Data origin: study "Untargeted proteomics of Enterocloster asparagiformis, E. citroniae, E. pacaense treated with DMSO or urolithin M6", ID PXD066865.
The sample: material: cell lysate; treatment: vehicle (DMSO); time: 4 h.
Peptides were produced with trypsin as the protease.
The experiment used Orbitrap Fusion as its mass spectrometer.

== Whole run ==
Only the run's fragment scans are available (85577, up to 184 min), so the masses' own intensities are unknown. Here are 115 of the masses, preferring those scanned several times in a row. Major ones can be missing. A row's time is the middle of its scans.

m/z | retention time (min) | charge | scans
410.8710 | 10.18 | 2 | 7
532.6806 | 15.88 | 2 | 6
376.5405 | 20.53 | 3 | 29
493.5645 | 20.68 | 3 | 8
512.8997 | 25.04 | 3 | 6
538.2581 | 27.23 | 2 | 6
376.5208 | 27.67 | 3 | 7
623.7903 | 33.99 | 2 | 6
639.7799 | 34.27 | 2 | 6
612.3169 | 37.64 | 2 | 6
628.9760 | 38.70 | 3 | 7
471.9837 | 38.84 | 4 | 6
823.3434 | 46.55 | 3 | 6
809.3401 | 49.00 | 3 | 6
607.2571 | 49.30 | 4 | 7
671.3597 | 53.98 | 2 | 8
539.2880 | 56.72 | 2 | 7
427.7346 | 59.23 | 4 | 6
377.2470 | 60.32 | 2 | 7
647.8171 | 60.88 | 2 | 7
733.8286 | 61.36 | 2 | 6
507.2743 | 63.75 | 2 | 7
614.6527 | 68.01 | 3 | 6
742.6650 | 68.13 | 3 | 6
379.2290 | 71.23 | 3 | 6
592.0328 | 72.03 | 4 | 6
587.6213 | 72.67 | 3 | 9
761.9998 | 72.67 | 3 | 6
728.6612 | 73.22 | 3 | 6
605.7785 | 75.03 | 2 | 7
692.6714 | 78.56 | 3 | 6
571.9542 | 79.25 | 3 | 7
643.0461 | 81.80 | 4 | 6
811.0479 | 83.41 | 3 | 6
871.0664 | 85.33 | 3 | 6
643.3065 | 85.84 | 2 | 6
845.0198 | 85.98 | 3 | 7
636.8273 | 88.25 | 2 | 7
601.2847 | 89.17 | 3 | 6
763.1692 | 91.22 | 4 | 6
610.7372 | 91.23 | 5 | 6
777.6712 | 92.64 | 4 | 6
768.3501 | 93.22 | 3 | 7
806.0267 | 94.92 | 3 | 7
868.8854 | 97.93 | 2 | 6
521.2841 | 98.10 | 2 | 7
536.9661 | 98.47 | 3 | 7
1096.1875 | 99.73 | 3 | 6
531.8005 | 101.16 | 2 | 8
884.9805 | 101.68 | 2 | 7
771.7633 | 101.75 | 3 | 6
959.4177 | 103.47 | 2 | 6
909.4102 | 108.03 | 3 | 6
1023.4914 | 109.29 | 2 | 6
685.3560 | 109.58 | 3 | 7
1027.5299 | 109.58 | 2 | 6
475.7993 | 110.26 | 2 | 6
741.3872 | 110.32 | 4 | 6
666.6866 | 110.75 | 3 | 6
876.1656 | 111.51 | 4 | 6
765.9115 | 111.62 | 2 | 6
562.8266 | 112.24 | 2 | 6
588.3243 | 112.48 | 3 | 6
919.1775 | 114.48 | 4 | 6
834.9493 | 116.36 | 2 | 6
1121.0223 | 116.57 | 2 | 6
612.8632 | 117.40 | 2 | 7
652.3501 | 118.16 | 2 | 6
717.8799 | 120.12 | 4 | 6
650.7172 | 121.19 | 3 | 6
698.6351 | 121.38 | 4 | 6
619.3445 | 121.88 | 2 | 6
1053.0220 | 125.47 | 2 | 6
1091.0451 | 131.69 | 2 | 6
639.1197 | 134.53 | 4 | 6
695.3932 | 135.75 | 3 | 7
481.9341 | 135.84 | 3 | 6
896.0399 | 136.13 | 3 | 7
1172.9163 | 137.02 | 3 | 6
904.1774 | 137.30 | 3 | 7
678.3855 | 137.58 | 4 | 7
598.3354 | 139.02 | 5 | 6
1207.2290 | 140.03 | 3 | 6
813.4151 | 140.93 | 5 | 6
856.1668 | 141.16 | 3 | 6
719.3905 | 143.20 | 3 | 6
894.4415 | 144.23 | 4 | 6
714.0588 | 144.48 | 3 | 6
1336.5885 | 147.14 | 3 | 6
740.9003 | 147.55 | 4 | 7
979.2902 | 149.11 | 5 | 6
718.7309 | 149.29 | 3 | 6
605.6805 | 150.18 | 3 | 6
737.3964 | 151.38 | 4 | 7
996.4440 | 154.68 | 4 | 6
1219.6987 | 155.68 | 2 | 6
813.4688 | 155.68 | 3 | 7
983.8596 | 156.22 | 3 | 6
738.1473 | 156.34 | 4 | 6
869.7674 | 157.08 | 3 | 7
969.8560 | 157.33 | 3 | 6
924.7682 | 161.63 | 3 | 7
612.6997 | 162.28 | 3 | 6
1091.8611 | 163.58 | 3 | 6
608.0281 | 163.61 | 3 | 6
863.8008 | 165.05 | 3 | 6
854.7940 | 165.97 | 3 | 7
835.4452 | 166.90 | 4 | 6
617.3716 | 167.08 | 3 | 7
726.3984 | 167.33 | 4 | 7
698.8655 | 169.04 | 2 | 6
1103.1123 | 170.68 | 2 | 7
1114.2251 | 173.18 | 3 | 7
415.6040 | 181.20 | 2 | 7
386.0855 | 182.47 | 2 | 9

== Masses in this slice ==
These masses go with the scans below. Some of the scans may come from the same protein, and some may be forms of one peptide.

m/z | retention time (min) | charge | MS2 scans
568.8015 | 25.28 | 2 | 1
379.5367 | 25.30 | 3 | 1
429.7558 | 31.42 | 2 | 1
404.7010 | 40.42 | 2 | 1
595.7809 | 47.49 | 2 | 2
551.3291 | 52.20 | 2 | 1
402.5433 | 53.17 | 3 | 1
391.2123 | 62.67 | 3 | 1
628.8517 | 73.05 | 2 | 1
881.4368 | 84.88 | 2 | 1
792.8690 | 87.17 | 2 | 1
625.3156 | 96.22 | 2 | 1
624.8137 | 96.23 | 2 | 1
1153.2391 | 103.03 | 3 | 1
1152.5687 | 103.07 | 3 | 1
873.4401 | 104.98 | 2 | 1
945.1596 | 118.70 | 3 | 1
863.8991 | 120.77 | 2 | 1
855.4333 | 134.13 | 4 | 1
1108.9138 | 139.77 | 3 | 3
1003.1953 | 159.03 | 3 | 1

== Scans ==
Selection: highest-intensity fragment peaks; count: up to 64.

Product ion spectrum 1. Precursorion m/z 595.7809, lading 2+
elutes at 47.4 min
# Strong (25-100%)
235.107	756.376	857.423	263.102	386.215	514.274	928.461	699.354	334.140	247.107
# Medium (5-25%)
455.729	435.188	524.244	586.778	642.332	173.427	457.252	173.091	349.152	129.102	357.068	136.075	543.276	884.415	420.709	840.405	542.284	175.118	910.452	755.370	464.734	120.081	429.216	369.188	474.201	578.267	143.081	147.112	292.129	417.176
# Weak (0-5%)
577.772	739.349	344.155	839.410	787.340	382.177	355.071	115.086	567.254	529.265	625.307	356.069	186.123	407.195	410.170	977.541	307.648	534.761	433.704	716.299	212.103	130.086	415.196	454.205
Best match: DFATGGQGAPNR 0.99
Protein: Phage major tail protein, phi13 family (CLOSTASPAR_04664, C0D5W8, [Clostridium] asparagiforme)
Matched peaks: {"imm(F)": 120.081, "AT internal": 173.091, "y1": 175.118, "PN internal": 212.103, "a2": 235.107, "b2": 263.102, "b3": 334.140, "TGGQ internal": 344.155, "y3-NH3": 369.188, "y3": 386.215, "a4": 407.195, "b4-H2O": 417.176, "y9²⁺": 429.216, "b4": 435.188, "y10-H2O²⁺": 455.729, "y4": 457.252, "y10²⁺": 464.734, "b5-H2O": 474.201, "y5": 514.274, "y11-H2O²⁺": 529.265, "precursor-H2O²⁺": 586.778, "y6-NH3": 625.307, "y6": 642.332, "y7": 699.354, "b8-H2O": 716.299, "y8-NH3": 739.349, "y8": 756.376, "b9-H2O": 787.340, "y9-H2O": 839.410, "y9": 857.423, "y10-H2O": 910.452, "y10": 928.461}

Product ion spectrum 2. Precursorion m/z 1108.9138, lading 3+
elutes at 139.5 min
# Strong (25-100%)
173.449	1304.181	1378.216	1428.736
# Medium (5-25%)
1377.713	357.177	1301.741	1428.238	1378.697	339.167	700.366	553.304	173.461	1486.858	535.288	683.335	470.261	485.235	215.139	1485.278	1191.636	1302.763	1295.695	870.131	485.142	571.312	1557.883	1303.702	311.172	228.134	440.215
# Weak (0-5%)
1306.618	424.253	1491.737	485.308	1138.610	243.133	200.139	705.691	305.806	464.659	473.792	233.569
Best match: ELNLTFPETYSEETLAGKPVVFEVTVNAVK 0.90
Protein: peptidylprolyl isomerase (tig, A0AA41FBX0, Enterocloster citroniae)
Matched peaks: {"a2": 215.139, "b2": 243.133, "b3-H2O": 339.167, "b3": 357.177, "b4": 470.261, "b5-H2O": 553.304, "b5": 571.312, "b6-H2O": 700.366, "y12": 1301.741, "y24²⁺": 1304.181, "y25²⁺": 1377.713, "y25²⁺ 13C": 1378.216, "y26²⁺": 1428.238, "y26²⁺ 13C": 1428.736, "y14": 1486.858, "y15": 1557.883}

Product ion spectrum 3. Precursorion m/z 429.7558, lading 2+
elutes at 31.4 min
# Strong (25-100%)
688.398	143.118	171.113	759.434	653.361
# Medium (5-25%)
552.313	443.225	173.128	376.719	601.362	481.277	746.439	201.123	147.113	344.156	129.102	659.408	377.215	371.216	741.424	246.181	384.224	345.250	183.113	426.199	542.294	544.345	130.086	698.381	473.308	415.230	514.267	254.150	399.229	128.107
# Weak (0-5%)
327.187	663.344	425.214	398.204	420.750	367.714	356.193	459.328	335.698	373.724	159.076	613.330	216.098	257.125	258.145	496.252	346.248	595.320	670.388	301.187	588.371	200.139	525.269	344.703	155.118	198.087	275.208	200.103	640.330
Best match: VASGAQVVK 0.99
Protein: Phage major tail protein, phi13 family (CLOSTASPAR_04664, C0D5W8, [Clostridium] asparagiforme)
Matched peaks: {"y1-H2O": 129.102, "y1-NH3": 130.086, "a2": 143.118, "y1": 147.113, "AS internal": 159.076, "b2": 171.113, "ASG-H2O internal": 198.087, "AQ internal": 200.103, "ASG internal": 216.098, "y2": 246.181, "GAQ internal": 257.125, "b3": 258.145, "y6²⁺": 301.187, "y7-H2O²⁺": 335.698, "SGAQ internal": 344.156, "y7²⁺": 344.703, "y3": 345.250, "GAQV internal": 356.193, "y8-H2O²⁺": 371.216, "precursor-H2O²⁺": 420.750, "y4": 473.308, "b6-H2O": 496.252, "b6": 514.267, "y5": 544.345, "b7-H2O": 595.320, "y6": 601.362, "b7": 613.330, "y7-H2O": 670.388, "y7": 688.398, "y8-H2O": 741.424, "y8": 759.434}

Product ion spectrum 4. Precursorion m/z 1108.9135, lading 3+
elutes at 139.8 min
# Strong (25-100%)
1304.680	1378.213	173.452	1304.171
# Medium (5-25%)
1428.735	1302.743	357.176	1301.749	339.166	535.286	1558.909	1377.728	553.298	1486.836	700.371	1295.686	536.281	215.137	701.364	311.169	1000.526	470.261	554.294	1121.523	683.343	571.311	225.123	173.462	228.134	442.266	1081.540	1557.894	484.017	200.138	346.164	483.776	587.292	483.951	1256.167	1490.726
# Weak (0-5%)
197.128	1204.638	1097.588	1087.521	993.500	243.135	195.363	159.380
Same precursor as scan 2 and at about the same time. Shared peaks include that scan's b3, b4, b5, y12, y14, y15, y24²⁺ and y25²⁺.
Best match: ELNLTFPETYSEETLAGKPVVFEVTVNAVK 0.90
Protein: peptidylprolyl isomerase (tig, A0AA41FBX0, Enterocloster citroniae)
Matched peaks: {"a2": 215.137, "b2-H2O": 225.123, "b2": 243.135, "b3-H2O": 339.166, "b3": 357.176, "a4": 442.266, "b4": 470.261, "b5-H2O": 553.298, "b5": 571.311, "b6-H2O": 700.371, "b6-NH3": 701.364, "y24-NH3²⁺": 1295.686, "y12": 1301.749, "y12 13C": 1302.743, "y24²⁺": 1304.171, "y25²⁺": 1377.728, "y14": 1486.836, "y15": 1557.894, "y15 13C": 1558.909}

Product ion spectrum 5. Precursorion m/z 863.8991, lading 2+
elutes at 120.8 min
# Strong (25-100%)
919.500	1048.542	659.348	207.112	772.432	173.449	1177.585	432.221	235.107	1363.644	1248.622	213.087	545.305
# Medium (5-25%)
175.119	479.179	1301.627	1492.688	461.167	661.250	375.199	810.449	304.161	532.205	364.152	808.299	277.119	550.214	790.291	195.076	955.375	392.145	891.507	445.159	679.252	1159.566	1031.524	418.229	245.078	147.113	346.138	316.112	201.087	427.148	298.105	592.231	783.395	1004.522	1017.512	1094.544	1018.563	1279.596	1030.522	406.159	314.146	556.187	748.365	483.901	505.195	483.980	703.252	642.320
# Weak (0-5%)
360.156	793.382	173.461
Best match: SFEDAEEFINLGAER 0.99
Protein: Deoxyribose-phosphate aldolase (deoC, A0ABV1DFT5, Enterocloster hominis)
Matched peaks: {"y1": 175.119, "AE internal": 201.087, "a2": 207.112, "b2": 235.107, "ED internal": 245.078, "FE internal": 277.119, "EDA-H2O internal": 298.105, "y2": 304.161, "EDA internal": 316.112, "b3-H2O": 346.138, "b3": 364.152, "y3": 375.199, "FED internal": 392.145, "EEF internal": 406.159, "y4": 432.221, "EDAE internal": 445.159, "b4-H2O": 461.167, "b4": 479.179, "b5-H2O": 532.205, "y5": 545.305, "b5": 550.214, "y6-NH3": 642.320, "y6": 659.348, "b6-H2O": 661.250, "b6": 679.252, "y7": 772.432, "b7-H2O": 790.291, "b7": 808.299, "y8": 919.500, "b8": 955.375, "y9-NH3": 1031.524, "y9": 1048.542, "y10-H2O": 1159.566, "y10": 1177.585, "y11": 1248.622, "y12": 1363.644, "y13": 1492.688}

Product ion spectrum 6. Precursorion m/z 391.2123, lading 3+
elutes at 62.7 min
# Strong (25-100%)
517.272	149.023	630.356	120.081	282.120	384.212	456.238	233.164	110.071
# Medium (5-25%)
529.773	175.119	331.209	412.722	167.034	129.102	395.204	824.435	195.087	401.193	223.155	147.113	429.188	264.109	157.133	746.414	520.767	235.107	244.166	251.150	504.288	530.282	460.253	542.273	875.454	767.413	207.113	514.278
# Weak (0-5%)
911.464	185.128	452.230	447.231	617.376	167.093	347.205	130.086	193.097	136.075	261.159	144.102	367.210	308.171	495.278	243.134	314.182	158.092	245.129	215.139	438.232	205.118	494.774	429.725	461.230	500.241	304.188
Best match: LFSGHIGEGVR 0.99
Protein: Deoxyribose-phosphate aldolase (deoC, A0ABV1DFT5, Enterocloster hominis)
Matched peaks: {"imm(H)": 110.071, "imm(F)": 120.081, "y1-NH3": 158.092, "GH-CO internal": 167.093, "y1": 175.119, "GH internal": 195.087, "FS-CO internal": 207.113, "HI-CO internal": 223.155, "a2": 233.164, "FS internal": 235.107, "HI internal": 251.150, "b2": 261.159, "SGH-H2O internal": 264.109, "SGH internal": 282.120, "GHI internal": 308.171, "y3-NH3": 314.182, "y3": 331.209, "y7²⁺": 384.212, "SGHI internal": 395.204, "y8²⁺": 412.722, "FSGH internal": 429.188, "y9-H2O²⁺": 447.231, "y9²⁺": 456.238, "y4": 460.253, "y5-NH3": 500.241, "a5": 514.278, "y5": 517.272, "y10-H2O²⁺": 520.767, "y10²⁺": 529.773, "b5": 542.273, "y6": 630.356, "y7": 767.413, "y8": 824.435, "y9": 911.464}
Further peaks fit a co-eluting peptide: IALEELSNKR [z=3] - b2 185.128, y4 504.288, y5 617.376, y6 746.414, y7 875.454

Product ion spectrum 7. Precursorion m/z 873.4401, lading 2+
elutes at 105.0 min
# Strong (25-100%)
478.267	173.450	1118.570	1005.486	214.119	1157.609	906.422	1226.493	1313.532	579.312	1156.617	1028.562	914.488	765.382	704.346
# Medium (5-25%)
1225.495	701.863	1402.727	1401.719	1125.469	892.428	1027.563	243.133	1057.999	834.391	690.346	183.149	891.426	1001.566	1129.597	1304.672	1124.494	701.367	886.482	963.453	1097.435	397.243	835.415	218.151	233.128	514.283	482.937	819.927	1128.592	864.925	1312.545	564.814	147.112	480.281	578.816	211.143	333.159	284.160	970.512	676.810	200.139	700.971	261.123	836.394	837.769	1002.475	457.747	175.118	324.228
Best match: VNMPSVIVTDAEVESR 0.99
Protein: peptidylprolyl isomerase (tig, A0AA41FBX0, Enterocloster citroniae)
Matched peaks: {"y1": 175.118, "b2": 214.119, "y6": 690.346, "y13²⁺": 701.367, "y13²⁺ 13C": 701.863, "precursor-NH3²⁺": 864.925, "y8": 906.422, "y9": 1005.486, "y10": 1118.570, "y12": 1304.672, "y13": 1401.719, "y13 13C": 1402.727}

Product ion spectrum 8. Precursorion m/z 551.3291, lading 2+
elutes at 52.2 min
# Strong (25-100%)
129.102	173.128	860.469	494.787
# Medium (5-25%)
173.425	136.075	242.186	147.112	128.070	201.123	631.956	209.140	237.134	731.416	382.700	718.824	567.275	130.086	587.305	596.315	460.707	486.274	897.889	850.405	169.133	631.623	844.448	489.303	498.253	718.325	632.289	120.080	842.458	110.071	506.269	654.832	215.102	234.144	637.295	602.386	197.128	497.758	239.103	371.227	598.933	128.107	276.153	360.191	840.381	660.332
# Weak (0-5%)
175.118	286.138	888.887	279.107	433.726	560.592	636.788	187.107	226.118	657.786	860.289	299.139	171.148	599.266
Best match: IKEEITQLK 0.99
Protein: Deoxyribose-phosphate aldolase (deoC, A0ABV1DFT5, Enterocloster hominis)
Matched peaks: {"y1-H2O": 129.102, "y1-NH3": 130.086, "y1": 147.112, "b2": 242.186, "b3": 371.227, "y8-NH3²⁺": 486.274, "y4": 489.303, "y8²⁺": 494.787, "y5": 602.386, "b7": 842.458, "y7": 860.469}

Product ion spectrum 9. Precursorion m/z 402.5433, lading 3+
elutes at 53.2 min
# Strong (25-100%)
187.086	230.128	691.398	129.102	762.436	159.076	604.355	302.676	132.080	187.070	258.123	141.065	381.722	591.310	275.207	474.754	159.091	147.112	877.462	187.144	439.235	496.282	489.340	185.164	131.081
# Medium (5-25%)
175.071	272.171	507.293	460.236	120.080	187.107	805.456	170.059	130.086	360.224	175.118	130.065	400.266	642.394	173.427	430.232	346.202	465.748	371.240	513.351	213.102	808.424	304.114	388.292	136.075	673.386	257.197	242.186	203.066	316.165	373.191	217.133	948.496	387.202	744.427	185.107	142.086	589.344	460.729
Best match: AWADASDTIKK 0.99
Protein: Alkyl hydroperoxide reductase C (ahpC, A0ABV1DDV6, Enterocloster hominis)
Matched peaks: {"y1-H2O": 129.102, "y1-NH3": 130.086, "AS-CO internal": 131.081, "AS-H2O internal": 141.065, "y1": 147.112, "AS internal": 159.076, "imm(W)": 159.091, "SD-CO internal": 175.071, "AD internal": 187.070, "SD internal": 203.066, "a2": 230.128, "IK internal": 242.186, "y2-H2O": 257.197, "b2": 258.123, "y2": 275.207, "SDT internal": 304.114, "y6²⁺": 346.202, "y7²⁺": 381.722, "y3": 388.292, "y8-H2O²⁺": 430.232, "y8²⁺": 439.235, "y9-H2O²⁺": 465.748, "y9²⁺": 474.754, "y4": 489.340, "y6-H2O": 673.386, "y6": 691.398, "y7-H2O": 744.427, "y7": 762.436, "y8": 877.462, "y9": 948.496}

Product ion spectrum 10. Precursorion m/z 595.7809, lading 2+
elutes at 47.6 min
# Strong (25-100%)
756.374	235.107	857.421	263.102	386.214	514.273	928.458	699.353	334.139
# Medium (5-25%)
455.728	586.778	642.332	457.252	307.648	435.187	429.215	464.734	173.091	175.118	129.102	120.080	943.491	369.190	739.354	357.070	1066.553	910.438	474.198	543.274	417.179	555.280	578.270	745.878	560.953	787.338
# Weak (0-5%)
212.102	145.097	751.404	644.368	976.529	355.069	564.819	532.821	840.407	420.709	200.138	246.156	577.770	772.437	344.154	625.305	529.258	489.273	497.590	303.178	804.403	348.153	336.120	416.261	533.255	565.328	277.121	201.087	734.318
The same precursor as scan 1 and at about the same time. Recurring here: that scan's y5, y6, y7, y8, y9, y9²⁺, y10 and y10²⁺.
Best match: DFATGGQGAPNR 0.99
Protein: Phage major tail protein, phi13 family (CLOSTASPAR_04664, C0D5W8, [Clostridium] asparagiforme)
Matched peaks: {"imm(F)": 120.080, "AT-CO internal": 145.097, "AT internal": 173.091, "y1": 175.118, "PN internal": 212.102, "a2": 235.107, "b2": 263.102, "b3": 334.139, "TGGQ internal": 344.154, "y3-NH3": 369.190, "y3": 386.214, "b4-H2O": 417.179, "y9²⁺": 429.215, "b4": 435.187, "y10-H2O²⁺": 455.728, "y4": 457.252, "y10²⁺": 464.734, "b5-H2O": 474.198, "y5": 514.273, "y11-H2O²⁺": 529.258, "precursor-H2O²⁺": 586.778, "y6-NH3": 625.305, "y6": 642.332, "y7": 699.353, "y8-NH3": 739.354, "y8": 756.374, "b9-H2O": 787.338, "y9": 857.421, "y10": 928.458}

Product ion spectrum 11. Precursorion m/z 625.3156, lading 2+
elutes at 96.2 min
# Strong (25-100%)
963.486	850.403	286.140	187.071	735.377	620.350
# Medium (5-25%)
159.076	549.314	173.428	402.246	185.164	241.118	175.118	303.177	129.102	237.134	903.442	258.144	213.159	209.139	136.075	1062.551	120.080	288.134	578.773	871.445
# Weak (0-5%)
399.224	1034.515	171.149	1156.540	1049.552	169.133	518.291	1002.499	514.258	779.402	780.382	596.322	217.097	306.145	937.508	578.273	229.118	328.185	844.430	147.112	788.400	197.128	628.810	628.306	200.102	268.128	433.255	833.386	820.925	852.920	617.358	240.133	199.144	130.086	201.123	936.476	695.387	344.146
Best match: DAVLDDAFVQR selected as M+1 0.99
Protein: peptidylprolyl isomerase (tig, A0AA41FBX0, Enterocloster citroniae)
Matched peaks: {"imm(F)": 120.080, "a2": 159.076, "y1": 175.118, "VL-CO internal": 185.164, "b2": 187.071, "LD-CO internal": 201.123, "VL internal": 213.159, "LD internal": 229.118, "a3": 258.144, "b3-H2O": 268.128, "b3": 286.140, "y2": 303.177, "VLD internal": 328.185, "LDD internal": 344.146, "b4": 399.224, "y3": 402.246, "y4": 549.314, "y5": 620.350, "y6": 735.377, "y7-NH3": 833.386, "y7": 850.403, "y8": 963.486, "y9": 1062.551}

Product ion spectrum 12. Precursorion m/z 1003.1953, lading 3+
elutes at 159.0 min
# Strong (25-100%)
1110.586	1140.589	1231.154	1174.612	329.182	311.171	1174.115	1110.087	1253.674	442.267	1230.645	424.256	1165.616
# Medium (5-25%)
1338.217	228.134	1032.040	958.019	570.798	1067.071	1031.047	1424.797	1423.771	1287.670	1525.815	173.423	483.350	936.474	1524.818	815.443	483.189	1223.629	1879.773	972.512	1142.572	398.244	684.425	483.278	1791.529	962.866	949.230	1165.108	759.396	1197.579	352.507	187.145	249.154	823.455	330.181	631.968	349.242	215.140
Best match: no confident match

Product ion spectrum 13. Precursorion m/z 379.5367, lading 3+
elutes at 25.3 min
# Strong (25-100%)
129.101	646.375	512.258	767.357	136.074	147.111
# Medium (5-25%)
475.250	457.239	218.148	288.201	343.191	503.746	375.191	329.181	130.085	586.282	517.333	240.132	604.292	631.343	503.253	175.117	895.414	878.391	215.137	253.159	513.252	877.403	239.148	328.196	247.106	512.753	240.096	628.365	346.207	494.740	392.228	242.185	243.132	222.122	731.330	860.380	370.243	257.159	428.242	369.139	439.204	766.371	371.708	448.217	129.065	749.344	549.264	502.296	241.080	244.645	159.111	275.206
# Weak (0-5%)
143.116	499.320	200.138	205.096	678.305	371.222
Best match: IKQYEEQAK 0.99
Protein: peptidylprolyl isomerase (tig, A0AA41FBX0, Enterocloster citroniae)
Matched peaks: {"y1-H2O": 129.101, "y1-NH3": 130.085, "imm(Y)": 136.074, "y1": 147.111, "y2-H2O": 200.138, "y2": 218.148, "b2": 242.185, "KQ internal": 257.159, "y3-H2O": 328.196, "y3-NH3": 329.181, "y3": 346.207, "b3": 370.243, "y7-H2O²⁺": 439.204, "y4-H2O": 457.239, "y4": 475.250, "y8-H2O²⁺": 503.253, "y8-NH3²⁺": 503.746, "y8²⁺": 512.258, "KQYE internal": 549.264, "y5-H2O": 586.282, "y5": 604.292, "y6-H2O": 749.344, "y6": 767.357, "y7-H2O": 877.403, "y7-NH3": 878.391, "y7": 895.414}

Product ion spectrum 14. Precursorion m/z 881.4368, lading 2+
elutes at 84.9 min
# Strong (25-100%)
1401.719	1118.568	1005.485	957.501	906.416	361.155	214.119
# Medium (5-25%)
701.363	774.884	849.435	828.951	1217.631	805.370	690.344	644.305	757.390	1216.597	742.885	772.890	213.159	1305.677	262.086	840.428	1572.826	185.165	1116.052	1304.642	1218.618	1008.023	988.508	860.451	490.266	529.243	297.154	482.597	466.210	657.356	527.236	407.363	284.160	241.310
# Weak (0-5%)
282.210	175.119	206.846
Compared with scan 7, this peptide measures about 15.99 Da heavier. The peaks in common include scan 7's b2, y1, y6, y8, y9, y10, y13 and y13²⁺.
Best match: VNM(+15.99)PSVIVTDAEVESR 0.99
Protein: peptidylprolyl isomerase (tig, A0AA41FBX0, Enterocloster citroniae)
Matched peaks: {"y1": 175.119, "VI-CO internal": 185.165, "VI internal": 213.159, "b2": 214.119, "NM(+15.99) internal": 262.086, "PSV internal": 284.160, "b3-CH4SO": 297.154, "b3": 361.155, "y4": 490.266, "b5-H2O": 527.236, "b6": 644.305, "y6": 690.344, "y13²⁺": 701.363, "y14-CH4SO²⁺": 742.885, "b7": 757.390, "y14²⁺": 774.884, "y7": 805.370, "precursor-CH4SO²⁺": 849.435, "y8": 906.416, "b9": 957.501, "y9": 1005.485, "y10": 1118.568, "y11": 1217.631, "y13": 1401.719}

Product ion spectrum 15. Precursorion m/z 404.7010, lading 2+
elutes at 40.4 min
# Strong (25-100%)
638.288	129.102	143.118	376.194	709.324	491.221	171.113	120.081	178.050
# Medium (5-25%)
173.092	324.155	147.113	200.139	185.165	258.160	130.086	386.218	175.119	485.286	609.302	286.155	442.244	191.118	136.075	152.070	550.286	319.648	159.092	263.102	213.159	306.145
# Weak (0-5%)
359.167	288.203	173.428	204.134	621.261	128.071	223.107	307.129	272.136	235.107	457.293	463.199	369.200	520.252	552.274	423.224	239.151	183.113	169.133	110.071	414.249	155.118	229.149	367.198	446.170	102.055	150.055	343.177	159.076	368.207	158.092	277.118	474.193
Best match: VAFDSNR 0.99
Protein: Phage major tail protein, phi13 family (CLOSTASPAR_04664, C0D5W8, [Clostridium] asparagiforme)
Matched peaks: {"imm(F)": 120.081, "a2": 143.118, "y1-NH3": 158.092, "b2": 171.113, "y1": 175.119, "FD-CO internal": 235.107, "FD internal": 263.102, "y2-NH3": 272.136, "y5²⁺": 319.648, "y3-NH3": 359.167, "y3": 376.194, "y4-NH3": 474.193, "y4": 491.221, "y5-NH3": 621.261, "y5": 638.288, "y6": 709.324}

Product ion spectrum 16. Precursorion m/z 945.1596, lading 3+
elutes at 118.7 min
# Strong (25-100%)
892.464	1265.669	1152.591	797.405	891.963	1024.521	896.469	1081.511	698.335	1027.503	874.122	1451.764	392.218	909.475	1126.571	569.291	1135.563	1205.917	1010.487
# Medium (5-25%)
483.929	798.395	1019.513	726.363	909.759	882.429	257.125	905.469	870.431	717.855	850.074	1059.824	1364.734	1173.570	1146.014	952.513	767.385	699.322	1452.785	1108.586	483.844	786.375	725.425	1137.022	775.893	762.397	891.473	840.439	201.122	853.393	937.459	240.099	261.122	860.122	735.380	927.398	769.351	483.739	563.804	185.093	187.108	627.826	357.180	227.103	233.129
Best match: QKQQSADLQVQQSVLQQVVESSTFK 0.99
Protein: peptidylprolyl isomerase (tig, A0AA41FBX0, Enterocloster citroniae)
Matched peaks: {"SV internal": 187.108, "QQ internal": 257.125, "b10²⁺": 563.804, "y5": 569.291, "b11²⁺": 627.826, "y6": 698.335, "b13-H2O²⁺": 726.363, "b13²⁺": 735.380, "b7-NH3": 769.351, "b14-H2O²⁺": 775.893, "b7": 786.375, "y7": 797.405, "b8-NH3": 882.429, "y8": 896.469, "b16²⁺": 905.469, "b9-NH3": 1010.487, "y9": 1024.521, "b9": 1027.503, "b10-H2O": 1108.586, "b10": 1126.571, "y10-NH3": 1135.563, "y10": 1152.591, "y11": 1265.669, "y12": 1364.734, "y13": 1451.764}

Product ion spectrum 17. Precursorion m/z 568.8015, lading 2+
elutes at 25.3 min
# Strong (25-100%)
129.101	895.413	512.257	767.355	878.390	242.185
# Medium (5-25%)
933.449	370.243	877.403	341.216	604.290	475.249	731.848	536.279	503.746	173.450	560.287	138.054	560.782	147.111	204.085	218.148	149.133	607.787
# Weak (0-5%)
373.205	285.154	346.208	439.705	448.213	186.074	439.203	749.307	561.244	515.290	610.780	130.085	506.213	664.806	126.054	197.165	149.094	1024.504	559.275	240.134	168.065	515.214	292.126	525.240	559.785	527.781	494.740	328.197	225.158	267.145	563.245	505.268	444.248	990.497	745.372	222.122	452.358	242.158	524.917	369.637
Same neutral mass as scan 13, at another charge and at about the same time. The peaks in common include that scan's y1, y2, y3, y4, y5, y6, y7 and y8²⁺.
Best match: IKQYEEQAK 0.99
Protein: peptidylprolyl isomerase (tig, A0AA41FBX0, Enterocloster citroniae)
Matched peaks: {"y1-H2O": 129.101, "y1-NH3": 130.085, "y1": 147.111, "y2": 218.148, "b2-NH3": 225.158, "b2": 242.185, "QY internal": 292.126, "y3-H2O": 328.197, "y3": 346.208, "b3": 370.243, "y7-H2O²⁺": 439.203, "y7-H2O²⁺ 13C": 439.705, "y7²⁺": 448.213, "y4": 475.249, "y8-NH3²⁺": 503.746, "y8²⁺": 512.257, "b4-H2O": 515.290, "precursor-H2O²⁺": 559.785, "precursor-NH3²⁺": 560.287, "y5": 604.290, "y6": 767.355, "y7-H2O": 877.403, "y7-NH3": 878.390, "y7": 895.413, "b8": 990.497}

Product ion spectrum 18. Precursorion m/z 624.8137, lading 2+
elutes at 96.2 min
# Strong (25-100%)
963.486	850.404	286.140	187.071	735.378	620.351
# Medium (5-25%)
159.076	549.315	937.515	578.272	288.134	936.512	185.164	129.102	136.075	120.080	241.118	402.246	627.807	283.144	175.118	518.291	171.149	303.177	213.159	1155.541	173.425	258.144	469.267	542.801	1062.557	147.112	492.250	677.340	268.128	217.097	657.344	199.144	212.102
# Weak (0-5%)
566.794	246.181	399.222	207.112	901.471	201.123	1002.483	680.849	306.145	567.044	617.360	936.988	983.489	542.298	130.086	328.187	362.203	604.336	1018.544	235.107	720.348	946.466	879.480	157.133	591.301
Best match: DAVLDDAFVQR 0.99
Protein: peptidylprolyl isomerase (tig, A0AA41FBX0, Enterocloster citroniae)
Matched peaks: {"imm(F)": 120.080, "a2": 159.076, "y1": 175.118, "VL-CO internal": 185.164, "b2": 187.071, "VL internal": 213.159, "a3": 258.144, "b3-H2O": 268.128, "b3": 286.140, "y2": 303.177, "VLD internal": 328.187, "b4": 399.222, "y3": 402.246, "y4": 549.315, "y5": 620.351, "y6": 735.378, "y7": 850.404, "y8": 963.486, "y9": 1062.557}

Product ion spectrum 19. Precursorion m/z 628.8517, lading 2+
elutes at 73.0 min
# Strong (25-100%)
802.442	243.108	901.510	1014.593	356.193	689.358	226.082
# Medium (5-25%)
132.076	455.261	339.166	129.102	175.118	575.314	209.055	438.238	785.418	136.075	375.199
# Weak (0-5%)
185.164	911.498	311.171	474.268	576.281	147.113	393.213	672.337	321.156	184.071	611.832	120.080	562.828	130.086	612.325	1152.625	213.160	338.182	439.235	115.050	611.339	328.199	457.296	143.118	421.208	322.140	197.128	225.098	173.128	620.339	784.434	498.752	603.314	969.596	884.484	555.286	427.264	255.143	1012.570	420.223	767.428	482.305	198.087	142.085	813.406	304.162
Best match: NQLVINTVAER 0.99
Protein: peptidylprolyl isomerase (tig, A0AA41FBX0, Enterocloster citroniae)
Matched peaks: {"y1": 175.118, "LV-CO internal": 185.164, "LV internal": 213.160, "b2-H2O": 225.098, "b2-NH3": 226.082, "b2": 243.108, "y2": 304.162, "a3": 328.199, "b3-H2O": 338.182, "b3-NH3": 339.166, "b3": 356.193, "y3": 375.199, "y7-NH3²⁺": 393.213, "a4": 427.264, "b4-NH3": 438.238, "b4": 455.261, "y4": 474.268, "y10-H2O²⁺": 562.828, "y5": 575.314, "precursor-NH3²⁺": 620.339, "y6-NH3": 672.337, "y6": 689.358, "y7-H2O": 784.434, "y7-NH3": 785.418, "y7": 802.442, "y8-NH3": 884.484, "y8": 901.510, "y9": 1014.593}

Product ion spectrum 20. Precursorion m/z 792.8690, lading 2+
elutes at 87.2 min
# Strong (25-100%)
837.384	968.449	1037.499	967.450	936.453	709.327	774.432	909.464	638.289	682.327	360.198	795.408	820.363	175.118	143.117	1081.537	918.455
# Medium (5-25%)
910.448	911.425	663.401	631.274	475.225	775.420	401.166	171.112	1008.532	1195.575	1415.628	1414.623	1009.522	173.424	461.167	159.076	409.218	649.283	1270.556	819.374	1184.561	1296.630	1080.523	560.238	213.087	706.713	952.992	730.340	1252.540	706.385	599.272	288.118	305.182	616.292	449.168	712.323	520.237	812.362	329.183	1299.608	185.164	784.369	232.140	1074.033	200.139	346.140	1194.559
Best match: AVDDFTVQAYDQGR 0.99
Protein: Alkyl hydroperoxide reductase C (ahpC, A0ABV1DDV6, Enterocloster hominis)
Matched peaks: {"a2": 143.117, "b2": 171.112, "y1": 175.118, "y2": 232.140, "TVQ internal": 329.183, "y3": 360.198, "b4": 401.166, "y4": 475.225, "b6-H2O": 631.274, "y5": 638.289, "b6": 649.283, "y6": 709.327, "b7-H2O": 730.340, "y7-H2O": 819.374, "y7-NH3": 820.363, "y7": 837.384, "y8": 936.453, "y9": 1037.499, "y10": 1184.561, "y12": 1414.623, "y12 13C": 1415.628}
Further peaks fit a co-eluting peptide: SAETNLGDLSADAYR [z=2] - b2 159.076, b3 288.118, y3 409.218, b6 616.292, y9 967.450

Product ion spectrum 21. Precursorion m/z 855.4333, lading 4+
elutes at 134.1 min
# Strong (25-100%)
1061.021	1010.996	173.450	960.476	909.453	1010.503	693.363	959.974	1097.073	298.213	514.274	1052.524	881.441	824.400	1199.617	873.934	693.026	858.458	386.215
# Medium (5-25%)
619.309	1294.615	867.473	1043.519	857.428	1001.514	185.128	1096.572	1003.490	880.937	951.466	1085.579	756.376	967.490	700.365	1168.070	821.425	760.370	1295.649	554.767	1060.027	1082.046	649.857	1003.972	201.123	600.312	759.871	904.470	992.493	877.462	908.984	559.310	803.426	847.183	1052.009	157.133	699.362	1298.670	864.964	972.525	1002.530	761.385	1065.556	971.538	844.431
Relative to scan 1, the neutral mass is about 2228.16 Da heavier. Recurring here: that scan's y3, y5, y7, y8 and y9.
Best match: KPWLNLDFANVTTTGLEATRDFATGGQGAPNR 0.90
Protein: Phage major tail protein, phi13 family (CLOSTASPAR_04664, C0D5W8, [Clostridium] asparagiforme)
Matched peaks: {"VT internal": 201.123, "y3": 386.215, "y5": 514.274, "b10²⁺": 600.312, "b11²⁺": 649.857, "y7": 699.362, "b12²⁺": 700.365, "y8": 756.376, "y15²⁺": 759.871, "y15²⁺ 13C": 760.370, "b15-NH3²⁺": 821.425, "y16²⁺": 824.400, "y9": 857.428, "b7": 867.473, "b16-H2O²⁺": 877.462, "y17²⁺": 880.937, "y17²⁺ 13C": 881.441, "y18²⁺": 909.453, "y19-NH3²⁺": 951.466, "y19²⁺": 959.974, "y19²⁺ 13C": 960.476, "y20²⁺": 1010.503, "y20²⁺ 13C": 1010.996, "y21-H2O²⁺": 1052.009, "y21-NH3²⁺": 1052.524, "y21²⁺": 1061.021, "b9": 1085.579, "b10": 1199.617, "b11": 1298.670}

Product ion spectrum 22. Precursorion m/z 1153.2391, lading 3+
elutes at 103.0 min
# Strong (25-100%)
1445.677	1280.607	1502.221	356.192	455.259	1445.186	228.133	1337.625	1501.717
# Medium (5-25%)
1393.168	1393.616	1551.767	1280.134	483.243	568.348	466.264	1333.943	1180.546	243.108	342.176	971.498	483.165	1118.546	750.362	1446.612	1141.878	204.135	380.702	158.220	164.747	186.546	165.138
Best match: INQVLSQNPSEEELDRPAQEGDVVN(+0.98)IDYVGK selected as M+1 0.65 / INQVLSQNPSEEELDRPAQ(+0.98)EGDVVNIDYVGK selected as M+1 0.20 / something else 0.15
Protein: peptidylprolyl isomerase (tig, A0AA41FBX0, Enterocloster citroniae)
Matched peaks for the first candidate: {"y2": 204.135, "b2": 228.133, "NQ internal": 243.108, "NQV internal": 342.176, "b3": 356.192, "b4": 455.259, "y4": 466.264, "b5": 568.348, "y23²⁺": 1280.607, "y24²⁺": 1337.625, "y25-NH3²⁺": 1393.168, "y26²⁺": 1445.186, "y26²⁺ 13C": 1445.677, "y27²⁺": 1501.717, "y27²⁺ 13C": 1502.221}

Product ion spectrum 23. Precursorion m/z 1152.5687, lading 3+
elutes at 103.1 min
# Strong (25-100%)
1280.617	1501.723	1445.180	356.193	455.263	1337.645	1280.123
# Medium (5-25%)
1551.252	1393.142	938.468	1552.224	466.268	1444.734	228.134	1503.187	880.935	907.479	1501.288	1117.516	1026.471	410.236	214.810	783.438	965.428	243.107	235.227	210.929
Best match: INQVLSQNPSEEELDRPAQEGDVVNIDYVGK 0.60 / something else 0.40
Protein: peptidylprolyl isomerase (tig, A0AA41FBX0, Enterocloster citroniae), if the peptide is right
Matched peaks: {"b2": 228.134, "b3": 356.193, "b4": 455.263, "y4": 466.268, "b7": 783.438, "y8": 907.479, "y23²⁺": 1280.123}

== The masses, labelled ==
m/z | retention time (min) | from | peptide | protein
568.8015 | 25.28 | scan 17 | IKQYEEQAK | tig
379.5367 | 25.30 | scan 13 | IKQYEEQAK | tig
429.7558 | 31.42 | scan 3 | VASGAQVVK | Phage major tail protein, phi13 family (C0D5W8)
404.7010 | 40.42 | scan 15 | VAFDSNR | Phage major tail protein, phi13 family (C0D5W8)
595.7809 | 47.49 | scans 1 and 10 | DFATGGQGAPNR | Phage major tail protein, phi13 family (C0D5W8)
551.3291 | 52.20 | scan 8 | IKEEITQLK | deoC
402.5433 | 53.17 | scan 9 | AWADASDTIKK | ahpC
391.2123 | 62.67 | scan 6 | LFSGHIGEGVR | deoC
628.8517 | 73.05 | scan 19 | NQLVINTVAER | tig
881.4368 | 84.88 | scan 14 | VNM(+15.99)PSVIVTDAEVESR | tig
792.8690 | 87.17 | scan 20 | AVDDFTVQAYDQGR | ahpC
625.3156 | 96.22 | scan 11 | DAVLDDAFVQR selected as M+1 | tig
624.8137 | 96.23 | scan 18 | DAVLDDAFVQR | tig
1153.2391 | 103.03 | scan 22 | INQVLSQNPSEEELDRPAQEGDVVN(+0.98)IDYVGK selected as M+1 (uncertain) | tig
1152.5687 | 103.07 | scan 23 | INQVLSQNPSEEELDRPAQEGDVVNIDYVGK (uncertain) | tig, if the peptide is right
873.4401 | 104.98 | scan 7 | VNMPSVIVTDAEVESR | tig
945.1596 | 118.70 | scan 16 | QKQQSADLQVQQSVLQQVVESSTFK | tig
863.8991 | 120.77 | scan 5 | SFEDAEEFINLGAER | deoC
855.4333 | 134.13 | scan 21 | KPWLNLDFANVTTTGLEATRDFATGGQGAPNR | Phage major tail protein, phi13 family (C0D5W8)
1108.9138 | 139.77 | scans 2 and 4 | ELNLTFPETYSEETLAGKPVVFEVTVNAVK | tig
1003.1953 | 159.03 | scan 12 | unlabelled | -

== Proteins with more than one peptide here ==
- Scans 1, 3, 10, 15 and 21: 4 peptides of Phage major tail protein, phi13 family (CLOSTASPAR_04664, C0D5W8, [Clostridium] asparagiforme). These scans cover residues 18-56 and 152-160 of its 234 residues.
- Scans 2, 4, 7, 11, 13, 14, 16, 17, 18, 19 and 22: 7 peptides of peptidylprolyl isomerase (tig, A0AA41FBX0, Enterocloster citroniae). These scans cover residues 45-91, 132-161, 165-175, 196-220, 234-242 and 276-286 of its 366 residues. Scan 23 may belong here too.
- Scans 5, 6 and 8: 3 peptides of Deoxyribose-phosphate aldolase (deoC, A0ABV1DFT5, Enterocloster hominis). These scans cover residues 107-115, 170-180 and 189-203 of its 231 residues.
- Scans 9 and 20: 2 peptides of Alkyl hydroperoxide reductase C (ahpC, A0ABV1DDV6, Enterocloster hominis). These scans cover residues 8-21 and 82-92 of its 188 residues.